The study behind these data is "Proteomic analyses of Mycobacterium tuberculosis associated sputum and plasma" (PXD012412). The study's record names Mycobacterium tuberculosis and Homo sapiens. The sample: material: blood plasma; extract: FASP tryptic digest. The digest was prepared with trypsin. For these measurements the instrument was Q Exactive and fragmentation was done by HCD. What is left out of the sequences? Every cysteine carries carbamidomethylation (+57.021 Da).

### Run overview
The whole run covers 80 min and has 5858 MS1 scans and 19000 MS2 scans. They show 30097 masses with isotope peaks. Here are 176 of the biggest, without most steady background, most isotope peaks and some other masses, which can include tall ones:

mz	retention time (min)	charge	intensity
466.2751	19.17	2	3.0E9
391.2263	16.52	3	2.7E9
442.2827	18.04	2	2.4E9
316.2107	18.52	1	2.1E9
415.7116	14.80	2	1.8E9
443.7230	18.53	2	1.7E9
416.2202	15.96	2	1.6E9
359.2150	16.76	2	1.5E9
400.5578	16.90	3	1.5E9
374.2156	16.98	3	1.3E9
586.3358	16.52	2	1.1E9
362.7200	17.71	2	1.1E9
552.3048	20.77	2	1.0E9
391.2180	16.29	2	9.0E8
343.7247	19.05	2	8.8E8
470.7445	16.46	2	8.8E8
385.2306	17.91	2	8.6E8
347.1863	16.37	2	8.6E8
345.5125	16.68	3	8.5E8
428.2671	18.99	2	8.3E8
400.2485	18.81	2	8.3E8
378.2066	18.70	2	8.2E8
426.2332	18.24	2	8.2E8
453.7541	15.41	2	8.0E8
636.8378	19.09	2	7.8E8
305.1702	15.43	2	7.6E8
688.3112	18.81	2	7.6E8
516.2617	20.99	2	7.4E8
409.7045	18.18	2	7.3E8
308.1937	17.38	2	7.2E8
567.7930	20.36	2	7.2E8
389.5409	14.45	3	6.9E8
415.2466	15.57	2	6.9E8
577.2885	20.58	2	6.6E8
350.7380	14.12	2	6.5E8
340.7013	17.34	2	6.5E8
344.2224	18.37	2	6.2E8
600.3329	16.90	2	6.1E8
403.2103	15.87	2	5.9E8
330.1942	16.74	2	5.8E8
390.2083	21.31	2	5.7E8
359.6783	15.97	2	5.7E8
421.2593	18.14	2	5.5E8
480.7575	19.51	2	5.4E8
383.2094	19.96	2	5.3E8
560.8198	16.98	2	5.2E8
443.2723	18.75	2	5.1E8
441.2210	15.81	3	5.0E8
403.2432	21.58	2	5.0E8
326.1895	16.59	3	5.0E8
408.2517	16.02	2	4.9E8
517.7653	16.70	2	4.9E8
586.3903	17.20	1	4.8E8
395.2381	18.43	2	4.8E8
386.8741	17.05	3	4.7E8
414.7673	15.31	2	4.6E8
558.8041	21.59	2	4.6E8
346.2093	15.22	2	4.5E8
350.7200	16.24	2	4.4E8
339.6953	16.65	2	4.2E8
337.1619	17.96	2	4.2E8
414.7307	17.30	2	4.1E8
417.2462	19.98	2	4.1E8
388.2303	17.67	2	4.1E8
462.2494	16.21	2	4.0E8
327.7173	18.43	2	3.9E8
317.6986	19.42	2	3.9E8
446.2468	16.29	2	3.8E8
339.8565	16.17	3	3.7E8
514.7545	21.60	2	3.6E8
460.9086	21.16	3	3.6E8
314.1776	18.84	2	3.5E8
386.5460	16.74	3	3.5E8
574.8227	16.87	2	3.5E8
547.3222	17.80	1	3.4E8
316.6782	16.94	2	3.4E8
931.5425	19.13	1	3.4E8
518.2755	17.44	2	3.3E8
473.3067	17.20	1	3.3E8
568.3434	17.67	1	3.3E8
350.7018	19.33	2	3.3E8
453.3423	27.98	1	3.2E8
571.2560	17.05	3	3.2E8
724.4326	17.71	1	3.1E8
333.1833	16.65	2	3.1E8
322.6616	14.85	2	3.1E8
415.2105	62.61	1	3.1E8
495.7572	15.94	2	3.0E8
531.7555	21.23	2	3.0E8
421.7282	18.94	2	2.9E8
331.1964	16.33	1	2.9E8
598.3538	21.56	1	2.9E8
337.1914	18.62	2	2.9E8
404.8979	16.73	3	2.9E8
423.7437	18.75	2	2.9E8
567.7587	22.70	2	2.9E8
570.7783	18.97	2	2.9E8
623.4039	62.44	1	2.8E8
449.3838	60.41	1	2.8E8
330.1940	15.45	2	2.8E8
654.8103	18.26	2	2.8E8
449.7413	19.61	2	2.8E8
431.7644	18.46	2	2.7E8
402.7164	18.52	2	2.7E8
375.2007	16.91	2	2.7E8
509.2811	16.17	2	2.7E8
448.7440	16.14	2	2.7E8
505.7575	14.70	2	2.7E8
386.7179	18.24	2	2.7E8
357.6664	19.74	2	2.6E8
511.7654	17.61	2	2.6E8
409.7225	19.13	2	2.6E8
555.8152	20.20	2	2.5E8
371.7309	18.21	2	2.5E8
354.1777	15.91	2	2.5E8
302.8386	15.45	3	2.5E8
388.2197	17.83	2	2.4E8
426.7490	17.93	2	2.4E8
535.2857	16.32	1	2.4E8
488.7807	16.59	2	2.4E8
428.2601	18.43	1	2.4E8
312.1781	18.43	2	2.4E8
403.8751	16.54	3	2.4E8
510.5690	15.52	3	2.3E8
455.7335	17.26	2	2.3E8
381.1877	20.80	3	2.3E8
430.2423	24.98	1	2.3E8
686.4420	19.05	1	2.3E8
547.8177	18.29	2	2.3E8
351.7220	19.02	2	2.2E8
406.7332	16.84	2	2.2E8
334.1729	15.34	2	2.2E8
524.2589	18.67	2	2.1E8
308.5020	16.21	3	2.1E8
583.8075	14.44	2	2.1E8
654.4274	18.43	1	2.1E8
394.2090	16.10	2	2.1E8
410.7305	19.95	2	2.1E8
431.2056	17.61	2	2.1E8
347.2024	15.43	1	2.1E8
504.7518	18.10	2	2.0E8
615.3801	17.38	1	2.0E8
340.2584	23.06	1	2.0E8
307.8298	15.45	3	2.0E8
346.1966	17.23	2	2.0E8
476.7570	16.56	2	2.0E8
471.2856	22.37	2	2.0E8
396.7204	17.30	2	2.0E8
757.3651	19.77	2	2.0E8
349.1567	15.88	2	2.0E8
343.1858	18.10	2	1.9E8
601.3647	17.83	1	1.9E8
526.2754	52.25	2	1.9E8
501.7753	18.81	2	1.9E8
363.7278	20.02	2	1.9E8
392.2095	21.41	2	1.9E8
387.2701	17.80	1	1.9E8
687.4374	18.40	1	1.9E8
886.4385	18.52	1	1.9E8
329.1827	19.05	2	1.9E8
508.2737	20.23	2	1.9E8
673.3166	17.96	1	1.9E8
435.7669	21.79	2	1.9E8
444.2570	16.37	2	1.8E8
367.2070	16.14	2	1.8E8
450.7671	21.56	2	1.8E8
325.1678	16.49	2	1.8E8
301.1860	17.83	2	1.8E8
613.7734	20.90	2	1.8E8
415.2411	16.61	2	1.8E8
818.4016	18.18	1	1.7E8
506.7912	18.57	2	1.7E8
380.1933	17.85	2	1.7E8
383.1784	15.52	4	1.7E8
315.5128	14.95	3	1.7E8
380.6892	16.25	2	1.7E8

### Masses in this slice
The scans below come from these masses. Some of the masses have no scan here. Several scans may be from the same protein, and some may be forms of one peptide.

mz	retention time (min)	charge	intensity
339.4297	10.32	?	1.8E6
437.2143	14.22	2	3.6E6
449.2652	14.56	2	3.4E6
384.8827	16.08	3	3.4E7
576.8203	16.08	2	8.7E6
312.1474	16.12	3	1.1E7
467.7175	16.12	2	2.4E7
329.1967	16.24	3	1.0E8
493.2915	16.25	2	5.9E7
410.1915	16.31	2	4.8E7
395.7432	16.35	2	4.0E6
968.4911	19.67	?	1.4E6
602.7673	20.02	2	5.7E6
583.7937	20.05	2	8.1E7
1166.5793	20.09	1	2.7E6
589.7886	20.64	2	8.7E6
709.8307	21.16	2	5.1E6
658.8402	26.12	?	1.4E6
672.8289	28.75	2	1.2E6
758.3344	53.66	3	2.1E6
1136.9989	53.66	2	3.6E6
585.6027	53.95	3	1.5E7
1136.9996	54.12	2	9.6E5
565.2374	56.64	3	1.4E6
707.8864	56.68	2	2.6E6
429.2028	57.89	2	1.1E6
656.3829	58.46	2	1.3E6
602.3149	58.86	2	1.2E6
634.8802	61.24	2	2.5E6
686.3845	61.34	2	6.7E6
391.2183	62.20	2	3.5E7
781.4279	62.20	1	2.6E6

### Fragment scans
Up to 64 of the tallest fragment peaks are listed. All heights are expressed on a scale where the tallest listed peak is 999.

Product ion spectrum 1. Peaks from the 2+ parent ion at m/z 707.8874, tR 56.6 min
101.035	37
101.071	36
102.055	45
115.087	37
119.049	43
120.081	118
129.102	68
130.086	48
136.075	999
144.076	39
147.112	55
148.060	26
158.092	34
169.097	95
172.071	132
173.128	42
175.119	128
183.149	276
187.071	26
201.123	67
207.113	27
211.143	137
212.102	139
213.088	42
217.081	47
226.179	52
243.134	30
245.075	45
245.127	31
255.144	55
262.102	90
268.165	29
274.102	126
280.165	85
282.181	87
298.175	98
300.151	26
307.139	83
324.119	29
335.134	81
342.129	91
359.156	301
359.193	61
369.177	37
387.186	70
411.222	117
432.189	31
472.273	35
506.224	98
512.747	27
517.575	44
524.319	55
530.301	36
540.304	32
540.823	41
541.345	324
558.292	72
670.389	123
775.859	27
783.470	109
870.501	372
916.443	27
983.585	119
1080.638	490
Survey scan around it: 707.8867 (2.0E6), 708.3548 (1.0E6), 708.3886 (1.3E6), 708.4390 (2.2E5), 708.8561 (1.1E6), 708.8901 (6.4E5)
Sequences that fit:
#1 (carb)-GAYPLSIEPIGVR	0.85
Source protein: Ceruloplasmin (CP, P00450)
Fragment annotation: imm. Y = 136.08, y10 = 1080.64, y8 = 870.50, y5 = 541.35, internal-PL-28 = 183.15, internal-PL = 211.14, b2 = 172.07, y1 = 175.12, y6 = 670.39, y9 = 983.59, y7 = 783.47, internal-PLS = 298.18, internal-PLS-18 = 280.17, a3 = 307.14, b3 = 335.13, internal-LS = 201.12, y5-17 = 524.32, imm. E = 102.06, internal-LS-28 = 173.13, y10^2 = 540.82, a2 = 144.08, b1 = 101.04, y1-17 = 158.09, internal-PLSIE = 540.30, b4 = 432.19, internal-IE = 243.13, internal-PIG = 268.17

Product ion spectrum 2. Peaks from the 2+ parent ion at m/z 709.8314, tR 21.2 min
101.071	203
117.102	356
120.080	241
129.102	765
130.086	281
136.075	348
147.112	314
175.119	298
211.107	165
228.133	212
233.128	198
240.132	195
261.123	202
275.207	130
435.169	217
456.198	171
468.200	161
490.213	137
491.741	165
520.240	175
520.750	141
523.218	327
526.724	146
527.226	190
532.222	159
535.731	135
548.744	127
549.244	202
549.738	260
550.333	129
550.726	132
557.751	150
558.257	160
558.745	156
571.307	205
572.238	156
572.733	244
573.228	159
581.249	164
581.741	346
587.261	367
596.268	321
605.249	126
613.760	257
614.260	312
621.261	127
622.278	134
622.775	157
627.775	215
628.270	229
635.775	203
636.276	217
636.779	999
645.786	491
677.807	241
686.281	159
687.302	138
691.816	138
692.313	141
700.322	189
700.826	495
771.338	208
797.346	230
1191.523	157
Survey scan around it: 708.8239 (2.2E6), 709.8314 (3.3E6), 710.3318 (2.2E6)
Sequences that fit:
#1 VQPYLDDFQKK with a calcium ion in place of two protons (+37.947 Da); the site is not settled	0.30
Source protein: Apolipoprotein A-I (APOA1, P02647), if the peptide is right
Fragment annotation: b10^2 = 636.78, y1-18 = 129.10, precursor-18^2 = 700.83, y9-18^2 = 587.26, imm. Y = 136.08, y9^2 = 596.27, y1 = 147.11, y1-17 = 130.09, imm. F = 120.08, b10-17^2 = 628.27, b10-18^2 = 627.78, b2 = 228.13, imm. Q = 101.07, b2-17 = 211.11, y9 = 1191.52, y2 = 275.21, y4 = 550.33

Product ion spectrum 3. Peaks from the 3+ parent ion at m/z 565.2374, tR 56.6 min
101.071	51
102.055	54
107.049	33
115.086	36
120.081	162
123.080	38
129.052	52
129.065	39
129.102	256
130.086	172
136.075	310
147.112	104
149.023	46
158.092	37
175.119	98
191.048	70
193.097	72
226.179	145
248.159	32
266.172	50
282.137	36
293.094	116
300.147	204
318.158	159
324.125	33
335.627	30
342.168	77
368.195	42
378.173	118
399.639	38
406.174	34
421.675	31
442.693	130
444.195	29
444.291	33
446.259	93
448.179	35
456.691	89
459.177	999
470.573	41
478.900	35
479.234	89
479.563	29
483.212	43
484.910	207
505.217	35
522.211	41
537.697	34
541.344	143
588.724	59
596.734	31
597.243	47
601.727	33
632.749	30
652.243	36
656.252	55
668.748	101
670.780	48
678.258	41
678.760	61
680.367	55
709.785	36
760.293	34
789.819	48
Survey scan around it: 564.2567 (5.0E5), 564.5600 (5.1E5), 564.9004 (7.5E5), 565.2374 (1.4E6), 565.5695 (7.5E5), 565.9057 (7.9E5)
Sequences that fit:
#1 KPEEEGSAHQDTAEK with a potassium ion in place of a proton (+37.956 Da) (unlocalised)	0.30
Source protein: Targeting protein for Xklp2 (TPX2, Q9ULW0), if the peptide is right
Fragment annotation: y1-18 = 129.10, y1-17 = 130.09, y1 = 147.11, imm. E = 102.06, imm. Q = 101.07, b9^2 = 483.21, b13^2 = 709.79, b8-17^2 = 406.17, y11-18^2 = 596.73

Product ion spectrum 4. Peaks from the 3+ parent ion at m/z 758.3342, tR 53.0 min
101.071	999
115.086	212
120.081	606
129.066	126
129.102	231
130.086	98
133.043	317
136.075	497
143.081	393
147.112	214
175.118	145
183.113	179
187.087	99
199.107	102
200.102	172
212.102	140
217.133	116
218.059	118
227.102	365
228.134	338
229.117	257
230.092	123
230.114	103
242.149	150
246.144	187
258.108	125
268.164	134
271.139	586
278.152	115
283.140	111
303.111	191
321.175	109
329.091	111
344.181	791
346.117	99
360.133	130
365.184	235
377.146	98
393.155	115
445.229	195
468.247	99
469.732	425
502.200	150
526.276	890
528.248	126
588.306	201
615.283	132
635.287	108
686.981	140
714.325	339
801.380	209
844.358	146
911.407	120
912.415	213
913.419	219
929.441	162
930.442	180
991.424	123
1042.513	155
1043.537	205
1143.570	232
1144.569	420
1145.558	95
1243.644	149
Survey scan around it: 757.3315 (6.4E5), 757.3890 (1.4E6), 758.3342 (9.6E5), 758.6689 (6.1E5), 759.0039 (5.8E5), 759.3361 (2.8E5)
Sequences that fit:
#1 AACAQLNDFLQEYGTQGCQV	0.90
Source protein: Complement C4-B (C4B, P0C0L5) (or a close relative)
Fragment annotation: imm. Q = 101.07, imm. F = 120.08, imm. Y = 136.08, b2 = 143.08, y2-18 = 228.13, imm. C(cam) = 133.04, y2-17 = 229.12, a2 = 115.09, b3 = 303.11, y2 = 246.14, b8 = 844.36, b6 = 615.28, b9 = 991.42

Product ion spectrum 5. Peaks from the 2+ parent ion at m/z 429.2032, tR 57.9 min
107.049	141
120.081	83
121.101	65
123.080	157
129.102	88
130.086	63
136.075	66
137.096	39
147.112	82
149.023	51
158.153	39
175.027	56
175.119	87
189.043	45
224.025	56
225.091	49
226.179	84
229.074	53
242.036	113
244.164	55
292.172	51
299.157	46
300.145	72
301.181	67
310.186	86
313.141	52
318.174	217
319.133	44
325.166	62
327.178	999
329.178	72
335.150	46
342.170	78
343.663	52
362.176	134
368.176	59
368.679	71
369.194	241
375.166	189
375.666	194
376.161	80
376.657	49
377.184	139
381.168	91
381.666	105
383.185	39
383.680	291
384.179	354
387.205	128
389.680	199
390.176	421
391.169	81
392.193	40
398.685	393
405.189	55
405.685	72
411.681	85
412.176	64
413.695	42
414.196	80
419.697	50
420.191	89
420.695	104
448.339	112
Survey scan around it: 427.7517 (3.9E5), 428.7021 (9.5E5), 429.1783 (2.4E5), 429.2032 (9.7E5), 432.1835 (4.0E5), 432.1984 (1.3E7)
Sequences that fit: unassigned

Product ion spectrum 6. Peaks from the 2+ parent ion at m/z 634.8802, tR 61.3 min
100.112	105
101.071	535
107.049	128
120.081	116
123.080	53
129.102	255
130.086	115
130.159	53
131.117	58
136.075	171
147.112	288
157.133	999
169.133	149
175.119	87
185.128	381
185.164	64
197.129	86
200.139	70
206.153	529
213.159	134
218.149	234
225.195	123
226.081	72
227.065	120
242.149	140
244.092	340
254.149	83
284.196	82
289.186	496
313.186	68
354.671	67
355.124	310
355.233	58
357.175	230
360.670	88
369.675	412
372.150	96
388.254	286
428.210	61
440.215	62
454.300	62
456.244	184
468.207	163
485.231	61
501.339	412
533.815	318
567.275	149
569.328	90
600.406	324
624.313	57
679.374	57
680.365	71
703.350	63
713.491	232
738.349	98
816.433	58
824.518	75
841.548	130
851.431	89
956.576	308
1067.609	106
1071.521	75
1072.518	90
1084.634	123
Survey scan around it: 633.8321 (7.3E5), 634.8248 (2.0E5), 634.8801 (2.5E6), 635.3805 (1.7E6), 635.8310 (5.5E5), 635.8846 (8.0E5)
Sequences that fit:
#1 ALQDQLVLVAAK	0.99
Source protein: Angiotensinogen (AGT, P01019)
Fragment annotation: a2 = 157.13, imm. Q = 101.07, y3 = 289.19, y5 = 501.34, b2 = 185.13, internal-QD = 244.09, y6 = 600.41, y10-18^2 = 533.82, y9 = 956.58, y1 = 147.11, y4 = 388.25, y1-18 = 129.10, y2 = 218.15, y7 = 713.49, internal-LQD = 357.18, internal-DQLV = 456.24, internal-LQ = 242.15, internal-LV = 213.16, y8 = 841.55, y10 = 1084.63, y1-17 = 130.09, y10-17 = 1067.61, internal-QDQ = 372.15, internal-LVA = 284.20, y8-17 = 824.52, y2-18 = 200.14, b3 = 313.19, internal-LV-28 = 185.16, internal-QLVL = 454.30, internal-LQDQ = 485.23, b4 = 428.21, internal-LVAA = 355.23

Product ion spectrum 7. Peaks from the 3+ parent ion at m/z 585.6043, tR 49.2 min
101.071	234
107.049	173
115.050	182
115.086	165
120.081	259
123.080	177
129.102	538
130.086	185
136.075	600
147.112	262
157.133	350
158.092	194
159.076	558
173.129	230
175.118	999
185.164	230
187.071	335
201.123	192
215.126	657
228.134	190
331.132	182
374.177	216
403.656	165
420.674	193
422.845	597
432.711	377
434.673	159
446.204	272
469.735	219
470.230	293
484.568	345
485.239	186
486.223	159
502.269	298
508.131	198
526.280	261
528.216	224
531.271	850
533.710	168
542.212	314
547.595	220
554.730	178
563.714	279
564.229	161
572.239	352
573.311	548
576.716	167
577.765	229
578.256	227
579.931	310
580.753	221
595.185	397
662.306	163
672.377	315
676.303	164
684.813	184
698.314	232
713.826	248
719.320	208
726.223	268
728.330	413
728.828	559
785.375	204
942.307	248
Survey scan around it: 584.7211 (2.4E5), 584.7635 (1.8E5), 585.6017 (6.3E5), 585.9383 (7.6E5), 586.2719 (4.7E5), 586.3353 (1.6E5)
Sequences that fit:
#1 DALSSVQESQVAQQAR with a potassium ion in place of a proton (+37.956 Da) (unlocalised)	0.40
Source protein: Apolipoprotein C-III (APOC3, P02656), if the peptide is right
Fragment annotation: y1 = 175.12, y13^2 M+1 = 728.83, a2 = 159.08, y5 = 573.31, y13^2 = 728.33, b2 = 187.07, y6 = 672.38, precursor-17^3 = 579.93, y4 = 502.27, imm. Q = 101.07, y13-18^2 = 719.32, y1-17 = 158.09, y4-17 = 485.24, y12^2 = 684.81, y12-17^2 = 676.30

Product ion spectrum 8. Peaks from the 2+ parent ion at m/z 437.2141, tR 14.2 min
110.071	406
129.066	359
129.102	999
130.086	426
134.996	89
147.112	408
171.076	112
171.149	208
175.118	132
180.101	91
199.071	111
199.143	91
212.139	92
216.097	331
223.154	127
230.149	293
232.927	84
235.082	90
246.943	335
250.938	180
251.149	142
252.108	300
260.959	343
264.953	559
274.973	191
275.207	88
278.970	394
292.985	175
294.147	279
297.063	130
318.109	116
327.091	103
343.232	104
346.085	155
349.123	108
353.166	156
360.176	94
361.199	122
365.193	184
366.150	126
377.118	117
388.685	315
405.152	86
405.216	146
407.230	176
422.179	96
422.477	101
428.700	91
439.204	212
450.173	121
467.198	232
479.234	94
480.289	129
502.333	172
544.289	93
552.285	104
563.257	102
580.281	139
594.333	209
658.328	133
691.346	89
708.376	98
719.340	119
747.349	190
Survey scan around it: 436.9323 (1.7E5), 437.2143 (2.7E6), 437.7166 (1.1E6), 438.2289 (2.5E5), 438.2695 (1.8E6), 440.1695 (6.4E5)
Sequences that fit:
#1 TNNHIM(ox)K	0.99
Source protein: Heparin cofactor 2 (SERPIND1, P05546)
Fragment annotation: y1-18 = 129.10, y1-17 = 130.09, y1 = 147.11, imm. H = 110.07, b2 = 216.10, y2-64 = 230.15, y2 = 294.15, b4 = 467.20, a4 = 439.20, y5-64 = 594.33, internal-NHI = 365.19, y3 = 407.23, precursor-64^2 = 405.22, b5 = 580.28, y5 = 658.33, y4-64 = 480.29, internal-NNH = 366.15, b4-17 = 450.17, b2-17 = 199.07, a5 = 552.29, y3-64 = 343.23, b5-17 = 563.26, y6-64 = 708.38, internal-NNHI = 479.23, y4 = 544.29, precursor-17^2 = 428.70

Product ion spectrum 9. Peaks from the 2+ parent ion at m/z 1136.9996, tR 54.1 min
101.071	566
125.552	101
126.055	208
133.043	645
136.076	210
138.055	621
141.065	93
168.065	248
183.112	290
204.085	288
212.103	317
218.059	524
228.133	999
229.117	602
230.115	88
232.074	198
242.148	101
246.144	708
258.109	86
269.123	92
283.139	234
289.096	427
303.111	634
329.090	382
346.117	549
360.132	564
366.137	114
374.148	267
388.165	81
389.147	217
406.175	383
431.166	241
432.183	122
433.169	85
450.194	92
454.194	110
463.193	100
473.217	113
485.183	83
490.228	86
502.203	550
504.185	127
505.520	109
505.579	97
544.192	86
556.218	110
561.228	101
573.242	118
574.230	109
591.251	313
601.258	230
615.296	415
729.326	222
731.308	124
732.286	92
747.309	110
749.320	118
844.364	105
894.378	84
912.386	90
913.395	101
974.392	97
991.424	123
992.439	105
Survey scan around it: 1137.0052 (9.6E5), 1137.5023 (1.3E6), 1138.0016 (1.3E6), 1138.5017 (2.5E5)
Same neutral mass as scan 4, at another charge. Shared peaks include scan 4's b3, b6, b8, b9 and y2.
Sequences that fit:
#1 AACAQLNDFLQEYGTQGCQV	0.99
Source protein: Complement C4-B (C4B, P0C0L5) (or a close relative)
Fragment annotation: y2-18 = 228.13, y2 = 246.14, imm. C(cam) = 133.04, b3 = 303.11, y2-17 = 229.12, imm. Q = 101.07, internal-CAQ = 360.13, b5 = 502.20, internal-QGC = 346.12, b6 = 615.30, y3 = 406.18, y5 = 591.25, b4 = 374.15, internal-ACAQ = 431.17, b7 = 729.33, y3-17 = 389.15, imm. Y = 136.08, y7-18 = 731.31, b9 = 991.42, y7 = 749.32, internal-CAQL = 473.22, y5-17 = 574.23, b8 = 844.36, y8 M+1 = 913.40, y4 = 463.19, b9-17 = 974.39, internal-YGTQ = 450.19, y7-17 = 732.29, y8 = 912.39, internal-LNDF = 490.23, y8-18 = 894.38, b5-17 = 485.18, y3-18 = 388.17

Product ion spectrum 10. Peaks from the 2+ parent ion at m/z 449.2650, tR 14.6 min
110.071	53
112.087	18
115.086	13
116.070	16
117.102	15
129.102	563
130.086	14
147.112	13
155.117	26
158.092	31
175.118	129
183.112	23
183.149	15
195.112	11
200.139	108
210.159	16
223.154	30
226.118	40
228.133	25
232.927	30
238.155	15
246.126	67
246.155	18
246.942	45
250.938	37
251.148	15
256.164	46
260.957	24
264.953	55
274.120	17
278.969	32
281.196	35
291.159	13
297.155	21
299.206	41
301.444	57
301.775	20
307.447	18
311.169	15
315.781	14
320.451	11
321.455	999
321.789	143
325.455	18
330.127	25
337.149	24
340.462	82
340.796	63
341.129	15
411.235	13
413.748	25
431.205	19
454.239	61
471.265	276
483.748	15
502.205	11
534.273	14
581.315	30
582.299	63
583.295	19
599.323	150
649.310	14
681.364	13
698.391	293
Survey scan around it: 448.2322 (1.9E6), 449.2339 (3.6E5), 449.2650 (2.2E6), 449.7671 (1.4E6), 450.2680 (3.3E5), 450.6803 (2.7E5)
Sequences that fit:
#1 AKVQPQAR	0.99
Source protein: Carboxypeptidase N catalytic chain (CPN1, P15169)
Fragment annotation: y6 = 698.39, y4 = 471.27, y5 = 599.32, y1 = 175.12, b2 = 200.14, y5-17 = 582.30, y4-17 = 454.24, b3 = 299.21, b3-18 = 281.20, y1-17 = 158.09, y7^2 = 413.75, b2-17 = 183.11, internal-PQA = 297.16, y2 = 246.16, imm. R-17 = 112.09, y6-17 = 681.36

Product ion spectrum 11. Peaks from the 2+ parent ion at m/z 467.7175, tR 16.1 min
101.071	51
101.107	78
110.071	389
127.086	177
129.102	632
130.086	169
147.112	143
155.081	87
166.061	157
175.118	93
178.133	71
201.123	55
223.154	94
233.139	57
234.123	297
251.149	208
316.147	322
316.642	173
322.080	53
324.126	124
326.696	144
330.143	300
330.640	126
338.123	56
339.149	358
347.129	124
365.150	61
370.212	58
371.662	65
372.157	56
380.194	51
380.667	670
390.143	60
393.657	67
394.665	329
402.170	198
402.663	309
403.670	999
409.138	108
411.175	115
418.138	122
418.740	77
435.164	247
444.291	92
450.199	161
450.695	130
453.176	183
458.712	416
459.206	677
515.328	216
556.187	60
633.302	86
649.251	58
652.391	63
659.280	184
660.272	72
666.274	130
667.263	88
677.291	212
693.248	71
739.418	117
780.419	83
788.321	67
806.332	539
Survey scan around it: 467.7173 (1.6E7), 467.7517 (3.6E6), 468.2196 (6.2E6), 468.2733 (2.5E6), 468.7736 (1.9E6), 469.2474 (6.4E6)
Sequences that fit:
#1 LHELQEK with a calcium ion in place of two protons (+37.947 Da); the site is not settled	0.90
Source protein: Apolipoprotein A-I (APOA1, P02647)
Fragment annotation: precursor-17^2 = 459.21, y1-18 = 129.10, precursor-18^2 = 458.71, imm. H = 110.07, b6^2 = 394.67, y6-17^2 = 402.66, b5^2 = 330.14, b2 = 251.15, y6-18^2 = 402.17, b5 = 659.28, y1-17 = 130.09, y1 = 147.11, y5-18 = 666.27, b3 = 418.14, y6^2 = 411.18, internal-E(ca)LQ = 409.14, a2 = 223.15, y5-17 = 667.26, imm. K = 101.11, b6 = 788.32, a3 = 390.14, b2-18 = 233.14, imm. Q = 101.07

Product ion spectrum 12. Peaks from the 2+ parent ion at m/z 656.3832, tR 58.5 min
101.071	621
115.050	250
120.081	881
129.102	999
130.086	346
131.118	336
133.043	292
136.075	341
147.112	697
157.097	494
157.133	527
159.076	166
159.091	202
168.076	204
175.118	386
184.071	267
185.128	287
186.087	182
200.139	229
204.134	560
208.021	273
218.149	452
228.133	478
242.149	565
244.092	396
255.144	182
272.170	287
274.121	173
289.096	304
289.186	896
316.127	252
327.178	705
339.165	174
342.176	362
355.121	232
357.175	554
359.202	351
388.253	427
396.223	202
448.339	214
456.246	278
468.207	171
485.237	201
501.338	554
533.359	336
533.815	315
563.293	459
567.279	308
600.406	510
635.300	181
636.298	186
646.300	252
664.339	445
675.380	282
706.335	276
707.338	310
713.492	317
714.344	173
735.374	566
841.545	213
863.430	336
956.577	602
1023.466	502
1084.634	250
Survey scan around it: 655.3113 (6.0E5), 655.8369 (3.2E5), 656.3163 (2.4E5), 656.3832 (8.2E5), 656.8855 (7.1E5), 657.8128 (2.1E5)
Relative to scan 6, this peptide measures about 43.01 Da heavier. Recurring here: scan 6's y3, y4, y5, y6, y7, y8, y9 and y10. Moved by the same mass: that scan's b2 to 228.13.
Sequences that fit:
#1 (carb)-ALQDQLVLVAAK	0.75
Source protein: Angiotensinogen (AGT, P01019), if the peptide is right
Fragment annotation: y1-18 = 129.10, y3 = 289.19, y1 = 147.11, imm. Q = 101.07, y9 = 956.58, internal-VAA = 242.15, y5 = 501.34, internal-LQD = 357.18, y6 = 600.41, b2 = 228.13, y2 = 218.15, y4 = 388.25, y1-17 = 130.09, y7 = 713.49, y10-18^2 = 533.82, internal-DQLV = 456.25, y10 = 1084.63, b1 = 115.05, a2 = 200.14, y8 = 841.55, internal-LQDQ = 485.24, b3-17 = 339.17

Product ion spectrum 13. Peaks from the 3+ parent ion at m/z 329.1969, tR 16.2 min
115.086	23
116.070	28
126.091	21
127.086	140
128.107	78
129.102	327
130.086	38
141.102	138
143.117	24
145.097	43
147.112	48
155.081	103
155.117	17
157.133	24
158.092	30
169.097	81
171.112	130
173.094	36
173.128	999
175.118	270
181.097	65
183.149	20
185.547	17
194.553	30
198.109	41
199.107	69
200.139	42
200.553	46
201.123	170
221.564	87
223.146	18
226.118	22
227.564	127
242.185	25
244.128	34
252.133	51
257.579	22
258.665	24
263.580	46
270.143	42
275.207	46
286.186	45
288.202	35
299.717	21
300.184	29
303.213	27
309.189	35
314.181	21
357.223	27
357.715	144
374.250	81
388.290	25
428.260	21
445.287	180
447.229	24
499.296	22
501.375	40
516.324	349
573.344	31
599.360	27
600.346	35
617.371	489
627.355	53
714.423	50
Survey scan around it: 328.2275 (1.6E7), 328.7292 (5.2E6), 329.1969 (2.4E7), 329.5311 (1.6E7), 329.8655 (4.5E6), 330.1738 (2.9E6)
Sequences that fit:
#1 SLAPTAAAKR	0.99
Source protein: Inter-alpha-trypsin inhibitor heavy chain H2 (ITIH2, P19823)
Fragment annotation: a2 = 173.13, y6 = 617.37, y5 = 516.32, y1 = 175.12, y4 = 445.29, b2 = 201.12, y7^2 = 357.72, internal-AP-28 = 141.10, internal-PT-28 = 171.11, y3 = 374.25, internal-AP = 169.10, internal-PT = 199.11, internal-PT-18 = 181.10, internal-APT-18 = 252.13, y7 = 714.42, y2-17 = 286.19, internal-APT = 270.14, internal-AK = 200.14, y6^2 = 309.19, y6-17 = 600.35, internal-TAA = 244.13, y1-17 = 158.09, y6-18^2 = 300.18, y6-18 = 599.36, y2 = 303.21, y3-17 = 357.22, y5^2 = 258.67, y5-17 = 499.30, internal-TAA-18 = 226.12, y4-17 = 428.26, y4^2 = 223.15

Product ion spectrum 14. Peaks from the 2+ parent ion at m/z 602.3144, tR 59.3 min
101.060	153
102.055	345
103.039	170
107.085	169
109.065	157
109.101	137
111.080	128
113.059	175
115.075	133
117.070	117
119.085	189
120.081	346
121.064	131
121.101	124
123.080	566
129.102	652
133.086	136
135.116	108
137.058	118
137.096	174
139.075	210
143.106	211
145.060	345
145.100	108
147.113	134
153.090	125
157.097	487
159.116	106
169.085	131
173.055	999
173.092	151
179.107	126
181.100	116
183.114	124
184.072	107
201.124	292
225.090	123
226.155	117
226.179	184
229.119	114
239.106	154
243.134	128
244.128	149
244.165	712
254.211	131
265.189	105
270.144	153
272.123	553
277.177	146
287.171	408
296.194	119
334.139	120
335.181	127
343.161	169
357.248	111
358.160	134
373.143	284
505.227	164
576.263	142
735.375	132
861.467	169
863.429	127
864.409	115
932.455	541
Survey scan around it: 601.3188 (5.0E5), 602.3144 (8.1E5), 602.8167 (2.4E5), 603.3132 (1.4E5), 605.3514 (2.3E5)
Sequences that fit:
#1 (carb)-EVAFDLEIPK	0.90
Source protein: Inter-alpha-trypsin inhibitor heavy chain H1 (ITIH1, P19827)
Fragment annotation: b1 = 173.06, y2 = 244.17, y1-18 = 129.10, b2 = 272.12, imm. F = 120.08, a1 = 145.06, imm. E = 102.06, y7 = 861.47, b3 = 343.16, internal-FDLE = 505.23, a2 = 244.13, y1 = 147.11, internal-DLE = 358.16, internal-AFD = 334.14, y2-18 = 226.16, y3 = 357.25

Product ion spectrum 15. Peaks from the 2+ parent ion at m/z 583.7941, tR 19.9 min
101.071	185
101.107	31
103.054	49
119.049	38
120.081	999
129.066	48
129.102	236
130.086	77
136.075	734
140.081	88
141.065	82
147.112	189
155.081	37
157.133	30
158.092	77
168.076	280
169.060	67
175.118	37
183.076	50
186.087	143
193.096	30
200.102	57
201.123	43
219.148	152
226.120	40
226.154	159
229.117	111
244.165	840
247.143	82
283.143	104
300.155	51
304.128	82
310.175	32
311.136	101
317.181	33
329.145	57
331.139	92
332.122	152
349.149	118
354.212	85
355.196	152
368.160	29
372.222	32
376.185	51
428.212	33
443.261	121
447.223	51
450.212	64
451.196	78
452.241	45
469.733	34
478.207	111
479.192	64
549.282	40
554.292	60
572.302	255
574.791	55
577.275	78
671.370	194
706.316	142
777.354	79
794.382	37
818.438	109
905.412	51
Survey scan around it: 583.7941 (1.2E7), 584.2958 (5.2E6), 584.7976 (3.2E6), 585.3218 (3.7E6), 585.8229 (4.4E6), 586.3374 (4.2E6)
Sequences that fit:
#1 QGYFVEAQPK	0.99
Source protein: Serum amyloid P-component (APCS, P02743)
Fragment annotation: imm. F = 120.08, y2 = 244.17, imm. Y = 136.08, b2-18 = 168.08, y5 = 572.30, y1-18 = 129.10, y6 = 671.37, y1 = 147.11, a1 = 101.07, y2-18 = 226.15, y3-17 = 355.20, b3-17 = 332.12, internal-FV-28 = 219.15, b2 = 186.09, b6-18 = 706.32, y4 = 443.26, b3 = 349.15, internal-VE = 229.12, b4-18 = 478.21, y7 = 818.44, internal-YF-28 = 283.14, internal-YF = 311.14, b3-18 = 331.14, y3-18 = 354.21, internal-FV = 247.14, b7-18 = 777.35, b5-18 = 577.28, a2 = 158.09, y1-17 = 130.09, b2-17 = 169.06, b4-17 = 479.19, y5-18 = 554.29, internal-AQ = 200.10, internal-EAQ = 329.15, precursor-18^2 = 574.79, b8-18 = 905.41, internal-VEA = 300.16, internal-FVE = 376.19, internal-FVEA = 447.22, internal-VE-28 = 201.12, internal-QP = 226.12, internal-VEAQ = 428.21, y3 = 372.22, imm. K = 101.11, internal-GYF = 368.16

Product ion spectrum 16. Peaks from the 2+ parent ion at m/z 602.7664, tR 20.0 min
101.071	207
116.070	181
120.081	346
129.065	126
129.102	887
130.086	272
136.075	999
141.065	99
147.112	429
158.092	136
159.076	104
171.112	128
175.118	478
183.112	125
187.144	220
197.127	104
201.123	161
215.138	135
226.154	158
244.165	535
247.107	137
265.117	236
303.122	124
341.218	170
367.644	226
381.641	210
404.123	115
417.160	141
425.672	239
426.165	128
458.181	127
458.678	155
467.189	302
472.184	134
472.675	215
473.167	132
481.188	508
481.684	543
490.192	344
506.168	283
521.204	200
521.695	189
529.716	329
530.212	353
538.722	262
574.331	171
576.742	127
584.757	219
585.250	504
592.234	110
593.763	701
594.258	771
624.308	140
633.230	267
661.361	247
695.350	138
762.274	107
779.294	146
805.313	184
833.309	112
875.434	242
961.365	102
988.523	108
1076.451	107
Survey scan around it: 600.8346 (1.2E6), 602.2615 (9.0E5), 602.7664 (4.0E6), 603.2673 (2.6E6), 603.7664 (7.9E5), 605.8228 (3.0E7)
Sequences that fit:
#1 QGYFVEAQPK + a calcium ion in place of two protons (+37.947 Da) (site open)	0.40
Source protein: Serum amyloid P-component (APCS, P02743), if the peptide is right
Fragment annotation: imm. Y = 136.08, y1-18 = 129.10, precursor-17^2 = 594.26, precursor-18^2 = 593.76, y2 = 244.17, y1 = 147.11, imm. F = 120.08, y1-17 = 130.09, a1 = 101.07, a7 = 805.31, y2-18 = 226.15, a2 = 158.09, b7 = 833.31, y5-18 = 592.23, b6 = 762.27, b8 = 961.37

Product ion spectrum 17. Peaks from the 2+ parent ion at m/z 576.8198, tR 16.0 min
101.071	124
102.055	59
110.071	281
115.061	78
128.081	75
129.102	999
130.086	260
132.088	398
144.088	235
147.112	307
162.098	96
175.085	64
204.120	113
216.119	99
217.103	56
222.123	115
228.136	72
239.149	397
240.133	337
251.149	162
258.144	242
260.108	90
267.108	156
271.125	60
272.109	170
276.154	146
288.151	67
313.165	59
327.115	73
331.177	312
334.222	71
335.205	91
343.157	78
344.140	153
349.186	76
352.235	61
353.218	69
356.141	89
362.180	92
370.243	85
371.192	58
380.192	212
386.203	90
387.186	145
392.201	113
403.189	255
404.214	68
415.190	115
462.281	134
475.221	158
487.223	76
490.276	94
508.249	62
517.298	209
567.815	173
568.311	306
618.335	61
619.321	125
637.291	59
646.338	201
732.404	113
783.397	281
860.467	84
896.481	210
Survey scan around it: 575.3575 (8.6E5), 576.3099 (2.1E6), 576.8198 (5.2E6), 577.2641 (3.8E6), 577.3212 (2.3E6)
Sequences that fit:
#1 QKLHELQEK	0.99
Source protein: Apolipoprotein A-I (APOA1, P02647)
Fragment annotation: y1-18 = 129.10, b2-18 = 239.15, b2-17 = 240.13, y1 = 147.11, precursor-17^2 = 568.31, y6 = 783.40, imm. H = 110.07, y1-17 = 130.09, y2-18 = 258.14, internal-LHE = 380.19, y7 = 896.48, y4 = 517.30, y5 = 646.34, precursor-18^2 = 567.82, internal-LH = 251.15, internal-HE = 267.11, y2 = 276.15, y3-17 = 387.19, b5-17 = 619.32, a1 = 101.07, y6^2 = 392.20, b6-17 = 732.40, b4-17 = 490.28, internal-LHE-18 = 362.18, y3-18 = 386.20, b3 = 370.24, b7-17 = 860.47, b3-17 = 353.22, y3 = 404.21, internal-HELQ = 508.25, b5-18 = 618.34, b3-18 = 352.24, imm. E = 102.06, internal-ELQ = 371.19

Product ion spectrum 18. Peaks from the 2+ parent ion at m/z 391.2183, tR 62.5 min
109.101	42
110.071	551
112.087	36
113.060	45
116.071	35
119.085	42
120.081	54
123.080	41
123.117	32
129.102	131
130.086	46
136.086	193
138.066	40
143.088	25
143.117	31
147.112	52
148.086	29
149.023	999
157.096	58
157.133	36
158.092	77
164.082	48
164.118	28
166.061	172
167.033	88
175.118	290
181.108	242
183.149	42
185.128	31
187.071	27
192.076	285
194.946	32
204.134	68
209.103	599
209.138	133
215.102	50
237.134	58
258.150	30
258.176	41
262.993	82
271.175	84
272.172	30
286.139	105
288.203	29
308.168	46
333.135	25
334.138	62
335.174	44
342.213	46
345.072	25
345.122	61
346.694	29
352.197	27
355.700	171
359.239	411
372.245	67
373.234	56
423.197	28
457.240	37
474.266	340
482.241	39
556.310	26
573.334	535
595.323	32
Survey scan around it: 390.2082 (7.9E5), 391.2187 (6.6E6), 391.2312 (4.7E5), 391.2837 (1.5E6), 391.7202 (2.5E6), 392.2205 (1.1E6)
Sequences that fit:
#1 AHVDALR	0.99
Source protein: Apolipoprotein A-I (APOA1, P02647)
Fragment annotation: b2 = 209.10, imm. H = 110.07, y5 = 573.33, y3 = 359.24, y4 = 474.27, y1 = 175.12, a2 = 181.11, y6^2 = 355.70, internal-HV-28 = 209.14, internal-VDA = 286.14, y2-17 = 271.18, y1-17 = 158.09, internal-HV = 237.13, internal-VD = 215.10, y3-17 = 342.21, b3 = 308.17, y4-17 = 457.24, internal-AL-28 = 157.13, imm. R-17 = 112.09, internal-AL = 185.13, y2 = 288.20, y6-18^2 = 346.69, b4 = 423.20, internal-DA = 187.07, y5-17 = 556.31

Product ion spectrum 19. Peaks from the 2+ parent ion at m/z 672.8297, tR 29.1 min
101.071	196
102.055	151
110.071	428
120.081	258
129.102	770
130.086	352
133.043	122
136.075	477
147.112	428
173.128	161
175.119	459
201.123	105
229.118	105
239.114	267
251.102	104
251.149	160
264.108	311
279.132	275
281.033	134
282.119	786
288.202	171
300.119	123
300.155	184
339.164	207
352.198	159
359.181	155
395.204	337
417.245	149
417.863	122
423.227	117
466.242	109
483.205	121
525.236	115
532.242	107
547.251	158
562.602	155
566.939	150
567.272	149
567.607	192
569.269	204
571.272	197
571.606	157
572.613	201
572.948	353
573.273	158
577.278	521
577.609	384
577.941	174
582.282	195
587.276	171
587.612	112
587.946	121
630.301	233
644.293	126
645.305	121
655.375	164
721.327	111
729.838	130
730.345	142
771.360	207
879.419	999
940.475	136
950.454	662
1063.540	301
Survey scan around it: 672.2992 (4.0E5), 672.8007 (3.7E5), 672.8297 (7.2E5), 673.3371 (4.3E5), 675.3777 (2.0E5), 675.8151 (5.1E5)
Sequences that fit:
#1 (carb)-THLAPYSDELR	0.85
Source protein: Apolipoprotein A-I (APOA1, P02647)
Fragment annotation: y7 = 879.42, b2 = 282.12, y8 = 950.45, imm. Y = 136.08, y1 = 175.12, imm. H = 110.07, b3 = 395.20, b2-18 = 264.11, y9 = 1063.54, y2 = 288.20, imm. E = 102.06, y3 = 417.25, b4 = 466.24

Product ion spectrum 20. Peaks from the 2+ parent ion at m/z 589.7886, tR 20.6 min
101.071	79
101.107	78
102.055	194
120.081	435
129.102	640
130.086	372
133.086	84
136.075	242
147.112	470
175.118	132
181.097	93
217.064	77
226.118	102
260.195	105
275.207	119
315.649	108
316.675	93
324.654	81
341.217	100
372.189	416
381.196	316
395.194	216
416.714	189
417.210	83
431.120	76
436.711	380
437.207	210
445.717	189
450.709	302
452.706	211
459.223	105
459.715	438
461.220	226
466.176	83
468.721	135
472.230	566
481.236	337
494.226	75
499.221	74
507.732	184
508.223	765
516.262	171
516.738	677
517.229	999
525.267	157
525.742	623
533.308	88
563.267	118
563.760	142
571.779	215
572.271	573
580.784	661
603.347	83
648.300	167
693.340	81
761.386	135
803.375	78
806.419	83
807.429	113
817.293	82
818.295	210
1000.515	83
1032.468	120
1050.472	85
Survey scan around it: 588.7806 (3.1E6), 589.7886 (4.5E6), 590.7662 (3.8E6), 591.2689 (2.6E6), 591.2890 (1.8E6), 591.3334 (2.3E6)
Sequences that fit: no reliable match

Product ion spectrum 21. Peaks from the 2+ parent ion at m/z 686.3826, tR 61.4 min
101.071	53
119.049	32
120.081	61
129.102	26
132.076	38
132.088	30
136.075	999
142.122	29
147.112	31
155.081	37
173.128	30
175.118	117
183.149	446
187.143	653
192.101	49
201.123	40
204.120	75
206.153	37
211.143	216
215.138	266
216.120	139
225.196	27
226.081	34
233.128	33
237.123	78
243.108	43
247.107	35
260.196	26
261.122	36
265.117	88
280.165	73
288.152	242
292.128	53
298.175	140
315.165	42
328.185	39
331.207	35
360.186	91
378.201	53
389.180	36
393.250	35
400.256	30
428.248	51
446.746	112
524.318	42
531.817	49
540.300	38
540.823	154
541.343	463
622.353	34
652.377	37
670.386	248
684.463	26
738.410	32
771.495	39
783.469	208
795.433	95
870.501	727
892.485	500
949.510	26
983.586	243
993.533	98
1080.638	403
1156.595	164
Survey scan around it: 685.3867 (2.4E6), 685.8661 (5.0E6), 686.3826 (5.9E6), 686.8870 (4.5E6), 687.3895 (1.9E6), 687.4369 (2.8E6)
Relative to scan 1, the neutral mass is about 43.01 Da lighter. Recurring here: scan 1's y1, y5, y6, y7, y8, y9, y10 and y10^2. Moved by the same mass: scan 1's b3 to 292.13, b4 to 389.18.
Sequences that fit:
#1 GAYPLSIEPIGVR	0.99
Source protein: Ceruloplasmin (CP, P00450)
Fragment annotation: imm. Y = 136.08, y8 = 870.50, y5 = 541.34, internal-PL-28 = 183.15, y10 = 1080.64, y6 = 670.39, y9 = 983.59, internal-PL = 211.14, y7 = 783.47, y10^2 = 540.82, internal-PLS = 298.18, y1 = 175.12, internal-PLS-18 = 280.17, a2 = 101.07, b3 = 292.13, y10-18^2 = 531.82, y5-17 = 524.32, internal-LS = 201.12, internal-PLSIE = 540.30, y6-18 = 652.38, internal-YP = 261.12, b4 = 389.18, y3 = 331.21, y11^2 = 622.35, internal-YP-28 = 233.13, internal-LS-28 = 173.13
Likely interfering peptide: TIYTPGSTVLYR [z=2] - b2 = 215.14, b3 = 378.20, y6 = 738.41, y7 = 795.43, y8 = 892.49, y9 = 993.53, y10 = 1156.60

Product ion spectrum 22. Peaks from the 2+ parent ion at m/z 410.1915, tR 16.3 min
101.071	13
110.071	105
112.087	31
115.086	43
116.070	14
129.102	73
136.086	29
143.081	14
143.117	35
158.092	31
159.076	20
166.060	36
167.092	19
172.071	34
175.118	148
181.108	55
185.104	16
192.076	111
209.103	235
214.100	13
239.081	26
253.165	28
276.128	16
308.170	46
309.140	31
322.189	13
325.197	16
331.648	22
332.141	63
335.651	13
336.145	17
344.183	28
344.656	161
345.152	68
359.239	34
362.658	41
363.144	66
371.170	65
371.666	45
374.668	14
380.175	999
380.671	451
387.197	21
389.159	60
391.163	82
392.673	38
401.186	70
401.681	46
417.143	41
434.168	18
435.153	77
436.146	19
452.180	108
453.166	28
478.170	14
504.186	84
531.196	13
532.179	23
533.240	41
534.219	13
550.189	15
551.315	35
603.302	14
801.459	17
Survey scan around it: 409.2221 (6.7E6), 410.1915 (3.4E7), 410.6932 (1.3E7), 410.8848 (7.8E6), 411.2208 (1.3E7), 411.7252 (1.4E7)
Compared with scan 18, this peptide measures about 37.95 Da heavier. Shared peaks include that scan's b2, b3, y1 and y3. Moved by the same mass, divided by the ion's charge: that scan's y6^2 to 374.67.
Sequences that fit:
#1 AHVDALR, carrying a calcium ion in place of two protons (+37.947 Da) at an undetermined site	0.90
Source protein: Apolipoprotein A-I (APOA1, P02647)
Fragment annotation: b2 = 209.10, y1 = 175.12, imm. H = 110.07, a5 = 504.19, precursor-18^2 = 401.19, a2 = 181.11, b3 = 308.17, precursor-17^2 = 401.68, y3 = 359.24, y1-17 = 158.09, imm. R-17 = 112.09, b5 = 532.18, y6^2 = 374.67

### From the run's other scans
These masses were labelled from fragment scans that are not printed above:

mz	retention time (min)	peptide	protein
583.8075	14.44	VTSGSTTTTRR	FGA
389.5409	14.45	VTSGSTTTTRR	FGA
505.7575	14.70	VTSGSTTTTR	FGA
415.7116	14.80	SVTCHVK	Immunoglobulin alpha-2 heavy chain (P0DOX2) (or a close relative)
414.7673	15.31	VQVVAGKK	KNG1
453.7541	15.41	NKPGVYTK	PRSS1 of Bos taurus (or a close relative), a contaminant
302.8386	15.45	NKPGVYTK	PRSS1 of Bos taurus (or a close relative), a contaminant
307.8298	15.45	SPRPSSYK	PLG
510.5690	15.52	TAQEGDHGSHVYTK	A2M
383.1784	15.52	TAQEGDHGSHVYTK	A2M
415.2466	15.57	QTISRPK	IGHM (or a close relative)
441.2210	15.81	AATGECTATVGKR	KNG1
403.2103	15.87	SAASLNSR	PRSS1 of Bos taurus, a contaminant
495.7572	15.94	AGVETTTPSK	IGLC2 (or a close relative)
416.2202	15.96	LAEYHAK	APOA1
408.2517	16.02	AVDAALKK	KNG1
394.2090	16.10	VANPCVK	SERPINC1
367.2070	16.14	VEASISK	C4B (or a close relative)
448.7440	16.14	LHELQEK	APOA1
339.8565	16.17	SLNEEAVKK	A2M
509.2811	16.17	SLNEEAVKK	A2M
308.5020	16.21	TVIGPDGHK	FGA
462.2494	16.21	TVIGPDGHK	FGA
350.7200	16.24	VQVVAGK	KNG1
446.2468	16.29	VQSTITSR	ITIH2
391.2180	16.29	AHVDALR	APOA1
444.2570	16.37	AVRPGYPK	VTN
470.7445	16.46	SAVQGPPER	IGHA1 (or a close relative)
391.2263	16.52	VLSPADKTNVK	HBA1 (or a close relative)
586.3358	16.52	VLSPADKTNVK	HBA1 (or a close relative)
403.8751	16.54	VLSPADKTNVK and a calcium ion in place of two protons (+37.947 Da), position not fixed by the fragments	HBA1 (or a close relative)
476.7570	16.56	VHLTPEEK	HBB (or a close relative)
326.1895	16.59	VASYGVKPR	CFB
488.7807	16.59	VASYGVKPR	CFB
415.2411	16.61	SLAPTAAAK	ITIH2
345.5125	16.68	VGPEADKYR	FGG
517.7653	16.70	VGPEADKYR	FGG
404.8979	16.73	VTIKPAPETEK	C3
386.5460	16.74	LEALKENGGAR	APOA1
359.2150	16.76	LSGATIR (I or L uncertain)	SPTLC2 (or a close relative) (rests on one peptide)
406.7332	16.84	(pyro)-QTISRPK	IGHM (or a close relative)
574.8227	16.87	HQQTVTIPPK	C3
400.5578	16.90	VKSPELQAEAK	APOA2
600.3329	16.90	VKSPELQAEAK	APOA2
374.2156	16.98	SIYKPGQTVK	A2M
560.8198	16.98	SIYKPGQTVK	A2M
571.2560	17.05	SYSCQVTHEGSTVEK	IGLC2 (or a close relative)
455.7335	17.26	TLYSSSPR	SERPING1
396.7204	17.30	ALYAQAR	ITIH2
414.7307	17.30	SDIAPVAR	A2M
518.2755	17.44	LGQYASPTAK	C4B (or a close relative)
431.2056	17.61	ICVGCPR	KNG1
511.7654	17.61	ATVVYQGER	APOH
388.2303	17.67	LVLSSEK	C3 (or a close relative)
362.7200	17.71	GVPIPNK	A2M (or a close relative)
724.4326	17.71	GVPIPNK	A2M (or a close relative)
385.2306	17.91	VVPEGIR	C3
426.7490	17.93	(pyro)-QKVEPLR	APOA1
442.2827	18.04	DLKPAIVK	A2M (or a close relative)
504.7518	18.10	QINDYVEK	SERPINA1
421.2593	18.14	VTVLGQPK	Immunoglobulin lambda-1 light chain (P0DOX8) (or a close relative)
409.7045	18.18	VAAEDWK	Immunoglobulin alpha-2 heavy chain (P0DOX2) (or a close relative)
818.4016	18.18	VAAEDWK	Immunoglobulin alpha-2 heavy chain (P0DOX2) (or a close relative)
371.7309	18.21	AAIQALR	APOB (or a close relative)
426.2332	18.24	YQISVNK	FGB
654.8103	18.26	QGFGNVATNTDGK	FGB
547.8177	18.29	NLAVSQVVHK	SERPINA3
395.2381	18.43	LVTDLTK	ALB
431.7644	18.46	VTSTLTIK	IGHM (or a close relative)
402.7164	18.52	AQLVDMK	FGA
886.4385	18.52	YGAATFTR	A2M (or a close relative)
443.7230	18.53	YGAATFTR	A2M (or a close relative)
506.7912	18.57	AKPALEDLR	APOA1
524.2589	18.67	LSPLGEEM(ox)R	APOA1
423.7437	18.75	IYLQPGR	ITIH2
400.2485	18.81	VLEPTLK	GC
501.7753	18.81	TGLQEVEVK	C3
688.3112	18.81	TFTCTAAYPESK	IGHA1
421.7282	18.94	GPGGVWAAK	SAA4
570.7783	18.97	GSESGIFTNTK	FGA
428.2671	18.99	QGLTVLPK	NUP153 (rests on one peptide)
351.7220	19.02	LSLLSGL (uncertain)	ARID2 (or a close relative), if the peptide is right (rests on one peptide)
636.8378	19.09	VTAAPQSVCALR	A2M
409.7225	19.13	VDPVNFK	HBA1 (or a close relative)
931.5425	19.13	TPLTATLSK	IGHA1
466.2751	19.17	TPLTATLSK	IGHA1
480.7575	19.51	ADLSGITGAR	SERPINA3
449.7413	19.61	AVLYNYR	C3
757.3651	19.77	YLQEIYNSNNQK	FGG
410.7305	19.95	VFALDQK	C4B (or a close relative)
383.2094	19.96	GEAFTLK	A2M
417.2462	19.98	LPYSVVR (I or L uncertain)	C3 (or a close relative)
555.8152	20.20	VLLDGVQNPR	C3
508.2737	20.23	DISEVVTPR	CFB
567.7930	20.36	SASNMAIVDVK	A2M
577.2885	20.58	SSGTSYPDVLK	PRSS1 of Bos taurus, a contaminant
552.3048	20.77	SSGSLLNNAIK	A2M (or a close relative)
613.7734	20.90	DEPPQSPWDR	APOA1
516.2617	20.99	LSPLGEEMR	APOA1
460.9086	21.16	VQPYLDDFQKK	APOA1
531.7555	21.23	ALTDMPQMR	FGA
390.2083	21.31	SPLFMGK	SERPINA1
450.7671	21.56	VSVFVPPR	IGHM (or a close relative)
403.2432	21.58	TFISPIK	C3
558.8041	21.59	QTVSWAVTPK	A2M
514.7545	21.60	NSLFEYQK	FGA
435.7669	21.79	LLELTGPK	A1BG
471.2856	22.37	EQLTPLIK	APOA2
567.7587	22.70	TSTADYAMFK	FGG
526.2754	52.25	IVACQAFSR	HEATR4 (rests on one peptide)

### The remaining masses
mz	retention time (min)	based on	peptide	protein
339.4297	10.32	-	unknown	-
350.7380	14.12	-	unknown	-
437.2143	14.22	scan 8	TNNHIM(ox)K	SERPIND1
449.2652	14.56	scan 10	AKVQPQAR	CPN1
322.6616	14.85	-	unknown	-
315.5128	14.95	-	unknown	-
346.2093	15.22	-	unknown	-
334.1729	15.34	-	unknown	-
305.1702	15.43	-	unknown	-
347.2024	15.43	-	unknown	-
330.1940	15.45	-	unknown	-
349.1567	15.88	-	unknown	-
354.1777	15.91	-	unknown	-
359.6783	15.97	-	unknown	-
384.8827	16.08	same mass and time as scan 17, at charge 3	QKLHELQEK	APOA1
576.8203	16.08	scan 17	QKLHELQEK	APOA1
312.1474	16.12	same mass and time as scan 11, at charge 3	LHELQEK plus a calcium ion in place of two protons (+37.947 Da), site not determined	APOA1
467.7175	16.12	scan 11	LHELQEK plus a calcium ion in place of two protons (+37.947 Da), site not determined	APOA1
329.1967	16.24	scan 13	SLAPTAAAKR	ITIH2
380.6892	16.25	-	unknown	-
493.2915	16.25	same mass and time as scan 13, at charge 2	SLAPTAAAKR	ITIH2
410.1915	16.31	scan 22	AHVDALR, carrying a calcium ion in place of two protons (+37.947 Da) at an undetermined site	APOA1
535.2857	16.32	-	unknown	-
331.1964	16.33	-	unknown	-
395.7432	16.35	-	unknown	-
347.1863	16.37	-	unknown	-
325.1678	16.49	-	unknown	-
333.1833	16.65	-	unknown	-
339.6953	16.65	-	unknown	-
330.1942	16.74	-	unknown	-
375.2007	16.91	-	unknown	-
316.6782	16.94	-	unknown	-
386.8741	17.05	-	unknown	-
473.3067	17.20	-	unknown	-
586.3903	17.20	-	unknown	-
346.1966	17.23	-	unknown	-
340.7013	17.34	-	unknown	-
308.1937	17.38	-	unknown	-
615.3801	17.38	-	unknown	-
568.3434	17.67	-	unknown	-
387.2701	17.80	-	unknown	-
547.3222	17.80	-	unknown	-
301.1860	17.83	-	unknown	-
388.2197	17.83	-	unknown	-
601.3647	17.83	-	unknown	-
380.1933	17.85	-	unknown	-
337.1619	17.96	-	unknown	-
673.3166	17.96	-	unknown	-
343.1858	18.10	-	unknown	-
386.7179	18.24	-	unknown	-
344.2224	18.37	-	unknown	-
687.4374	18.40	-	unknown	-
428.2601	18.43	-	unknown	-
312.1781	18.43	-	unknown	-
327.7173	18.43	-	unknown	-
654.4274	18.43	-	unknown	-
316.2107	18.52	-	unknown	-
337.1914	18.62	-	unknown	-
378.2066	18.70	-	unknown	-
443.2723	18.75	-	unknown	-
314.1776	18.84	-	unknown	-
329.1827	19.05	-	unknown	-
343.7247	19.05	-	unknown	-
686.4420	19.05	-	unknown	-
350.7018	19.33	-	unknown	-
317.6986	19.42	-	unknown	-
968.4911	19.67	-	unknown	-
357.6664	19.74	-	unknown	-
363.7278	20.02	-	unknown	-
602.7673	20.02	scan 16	QGYFVEAQPK with a calcium ion in place of two protons (+37.947 Da); the site is not settled (only a guess)	APCS, if the peptide is right
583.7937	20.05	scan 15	QGYFVEAQPK	APCS
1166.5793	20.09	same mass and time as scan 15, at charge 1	QGYFVEAQPK	APCS
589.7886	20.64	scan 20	unknown	-
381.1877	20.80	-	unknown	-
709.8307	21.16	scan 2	VQPYLDDFQKK with a calcium ion in place of two protons (+37.947 Da); the site is not settled (only a guess)	APOA1, if the peptide is right
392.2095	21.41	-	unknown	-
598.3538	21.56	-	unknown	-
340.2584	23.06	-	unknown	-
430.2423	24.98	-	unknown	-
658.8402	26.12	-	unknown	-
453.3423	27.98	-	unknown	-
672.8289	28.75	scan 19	(carb)-THLAPYSDELR	APOA1
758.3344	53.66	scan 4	AACAQLNDFLQEYGTQGCQV	C4B (or a close relative)
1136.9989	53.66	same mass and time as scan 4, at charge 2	AACAQLNDFLQEYGTQGCQV	C4B (or a close relative)
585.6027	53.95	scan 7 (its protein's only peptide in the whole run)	DALSSVQESQVAQQAR with a potassium ion in place of a proton (+37.956 Da) (unlocalised) (only a guess)	APOC3, if the peptide is right (rests on one peptide)
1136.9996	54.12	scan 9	AACAQLNDFLQEYGTQGCQV	C4B (or a close relative)
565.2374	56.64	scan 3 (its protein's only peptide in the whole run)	KPEEEGSAHQDTAEK + a potassium ion in place of a proton (+37.956 Da) (site open) (only a guess)	TPX2, if the peptide is right (rests on one peptide)
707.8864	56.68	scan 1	(carb)-GAYPLSIEPIGVR	CP
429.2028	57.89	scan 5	unknown	-
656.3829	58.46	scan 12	(carb)-ALQDQLVLVAAK (uncertain)	AGT, if the peptide is right
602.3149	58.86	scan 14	(carb)-EVAFDLEIPK	ITIH1
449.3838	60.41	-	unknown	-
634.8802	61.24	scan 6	ALQDQLVLVAAK	AGT
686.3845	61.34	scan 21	GAYPLSIEPIGVR	CP
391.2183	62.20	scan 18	AHVDALR	APOA1
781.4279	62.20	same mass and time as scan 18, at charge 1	AHVDALR	APOA1
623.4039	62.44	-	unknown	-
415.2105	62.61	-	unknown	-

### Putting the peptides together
- Scans 11, 17, 18, 19 and 22: 4 peptides of Apolipoprotein A-I (APOA1, P02647). These scans cover residues 156-164 and 178-195 of its 267 residues. Scan 2 may belong here too.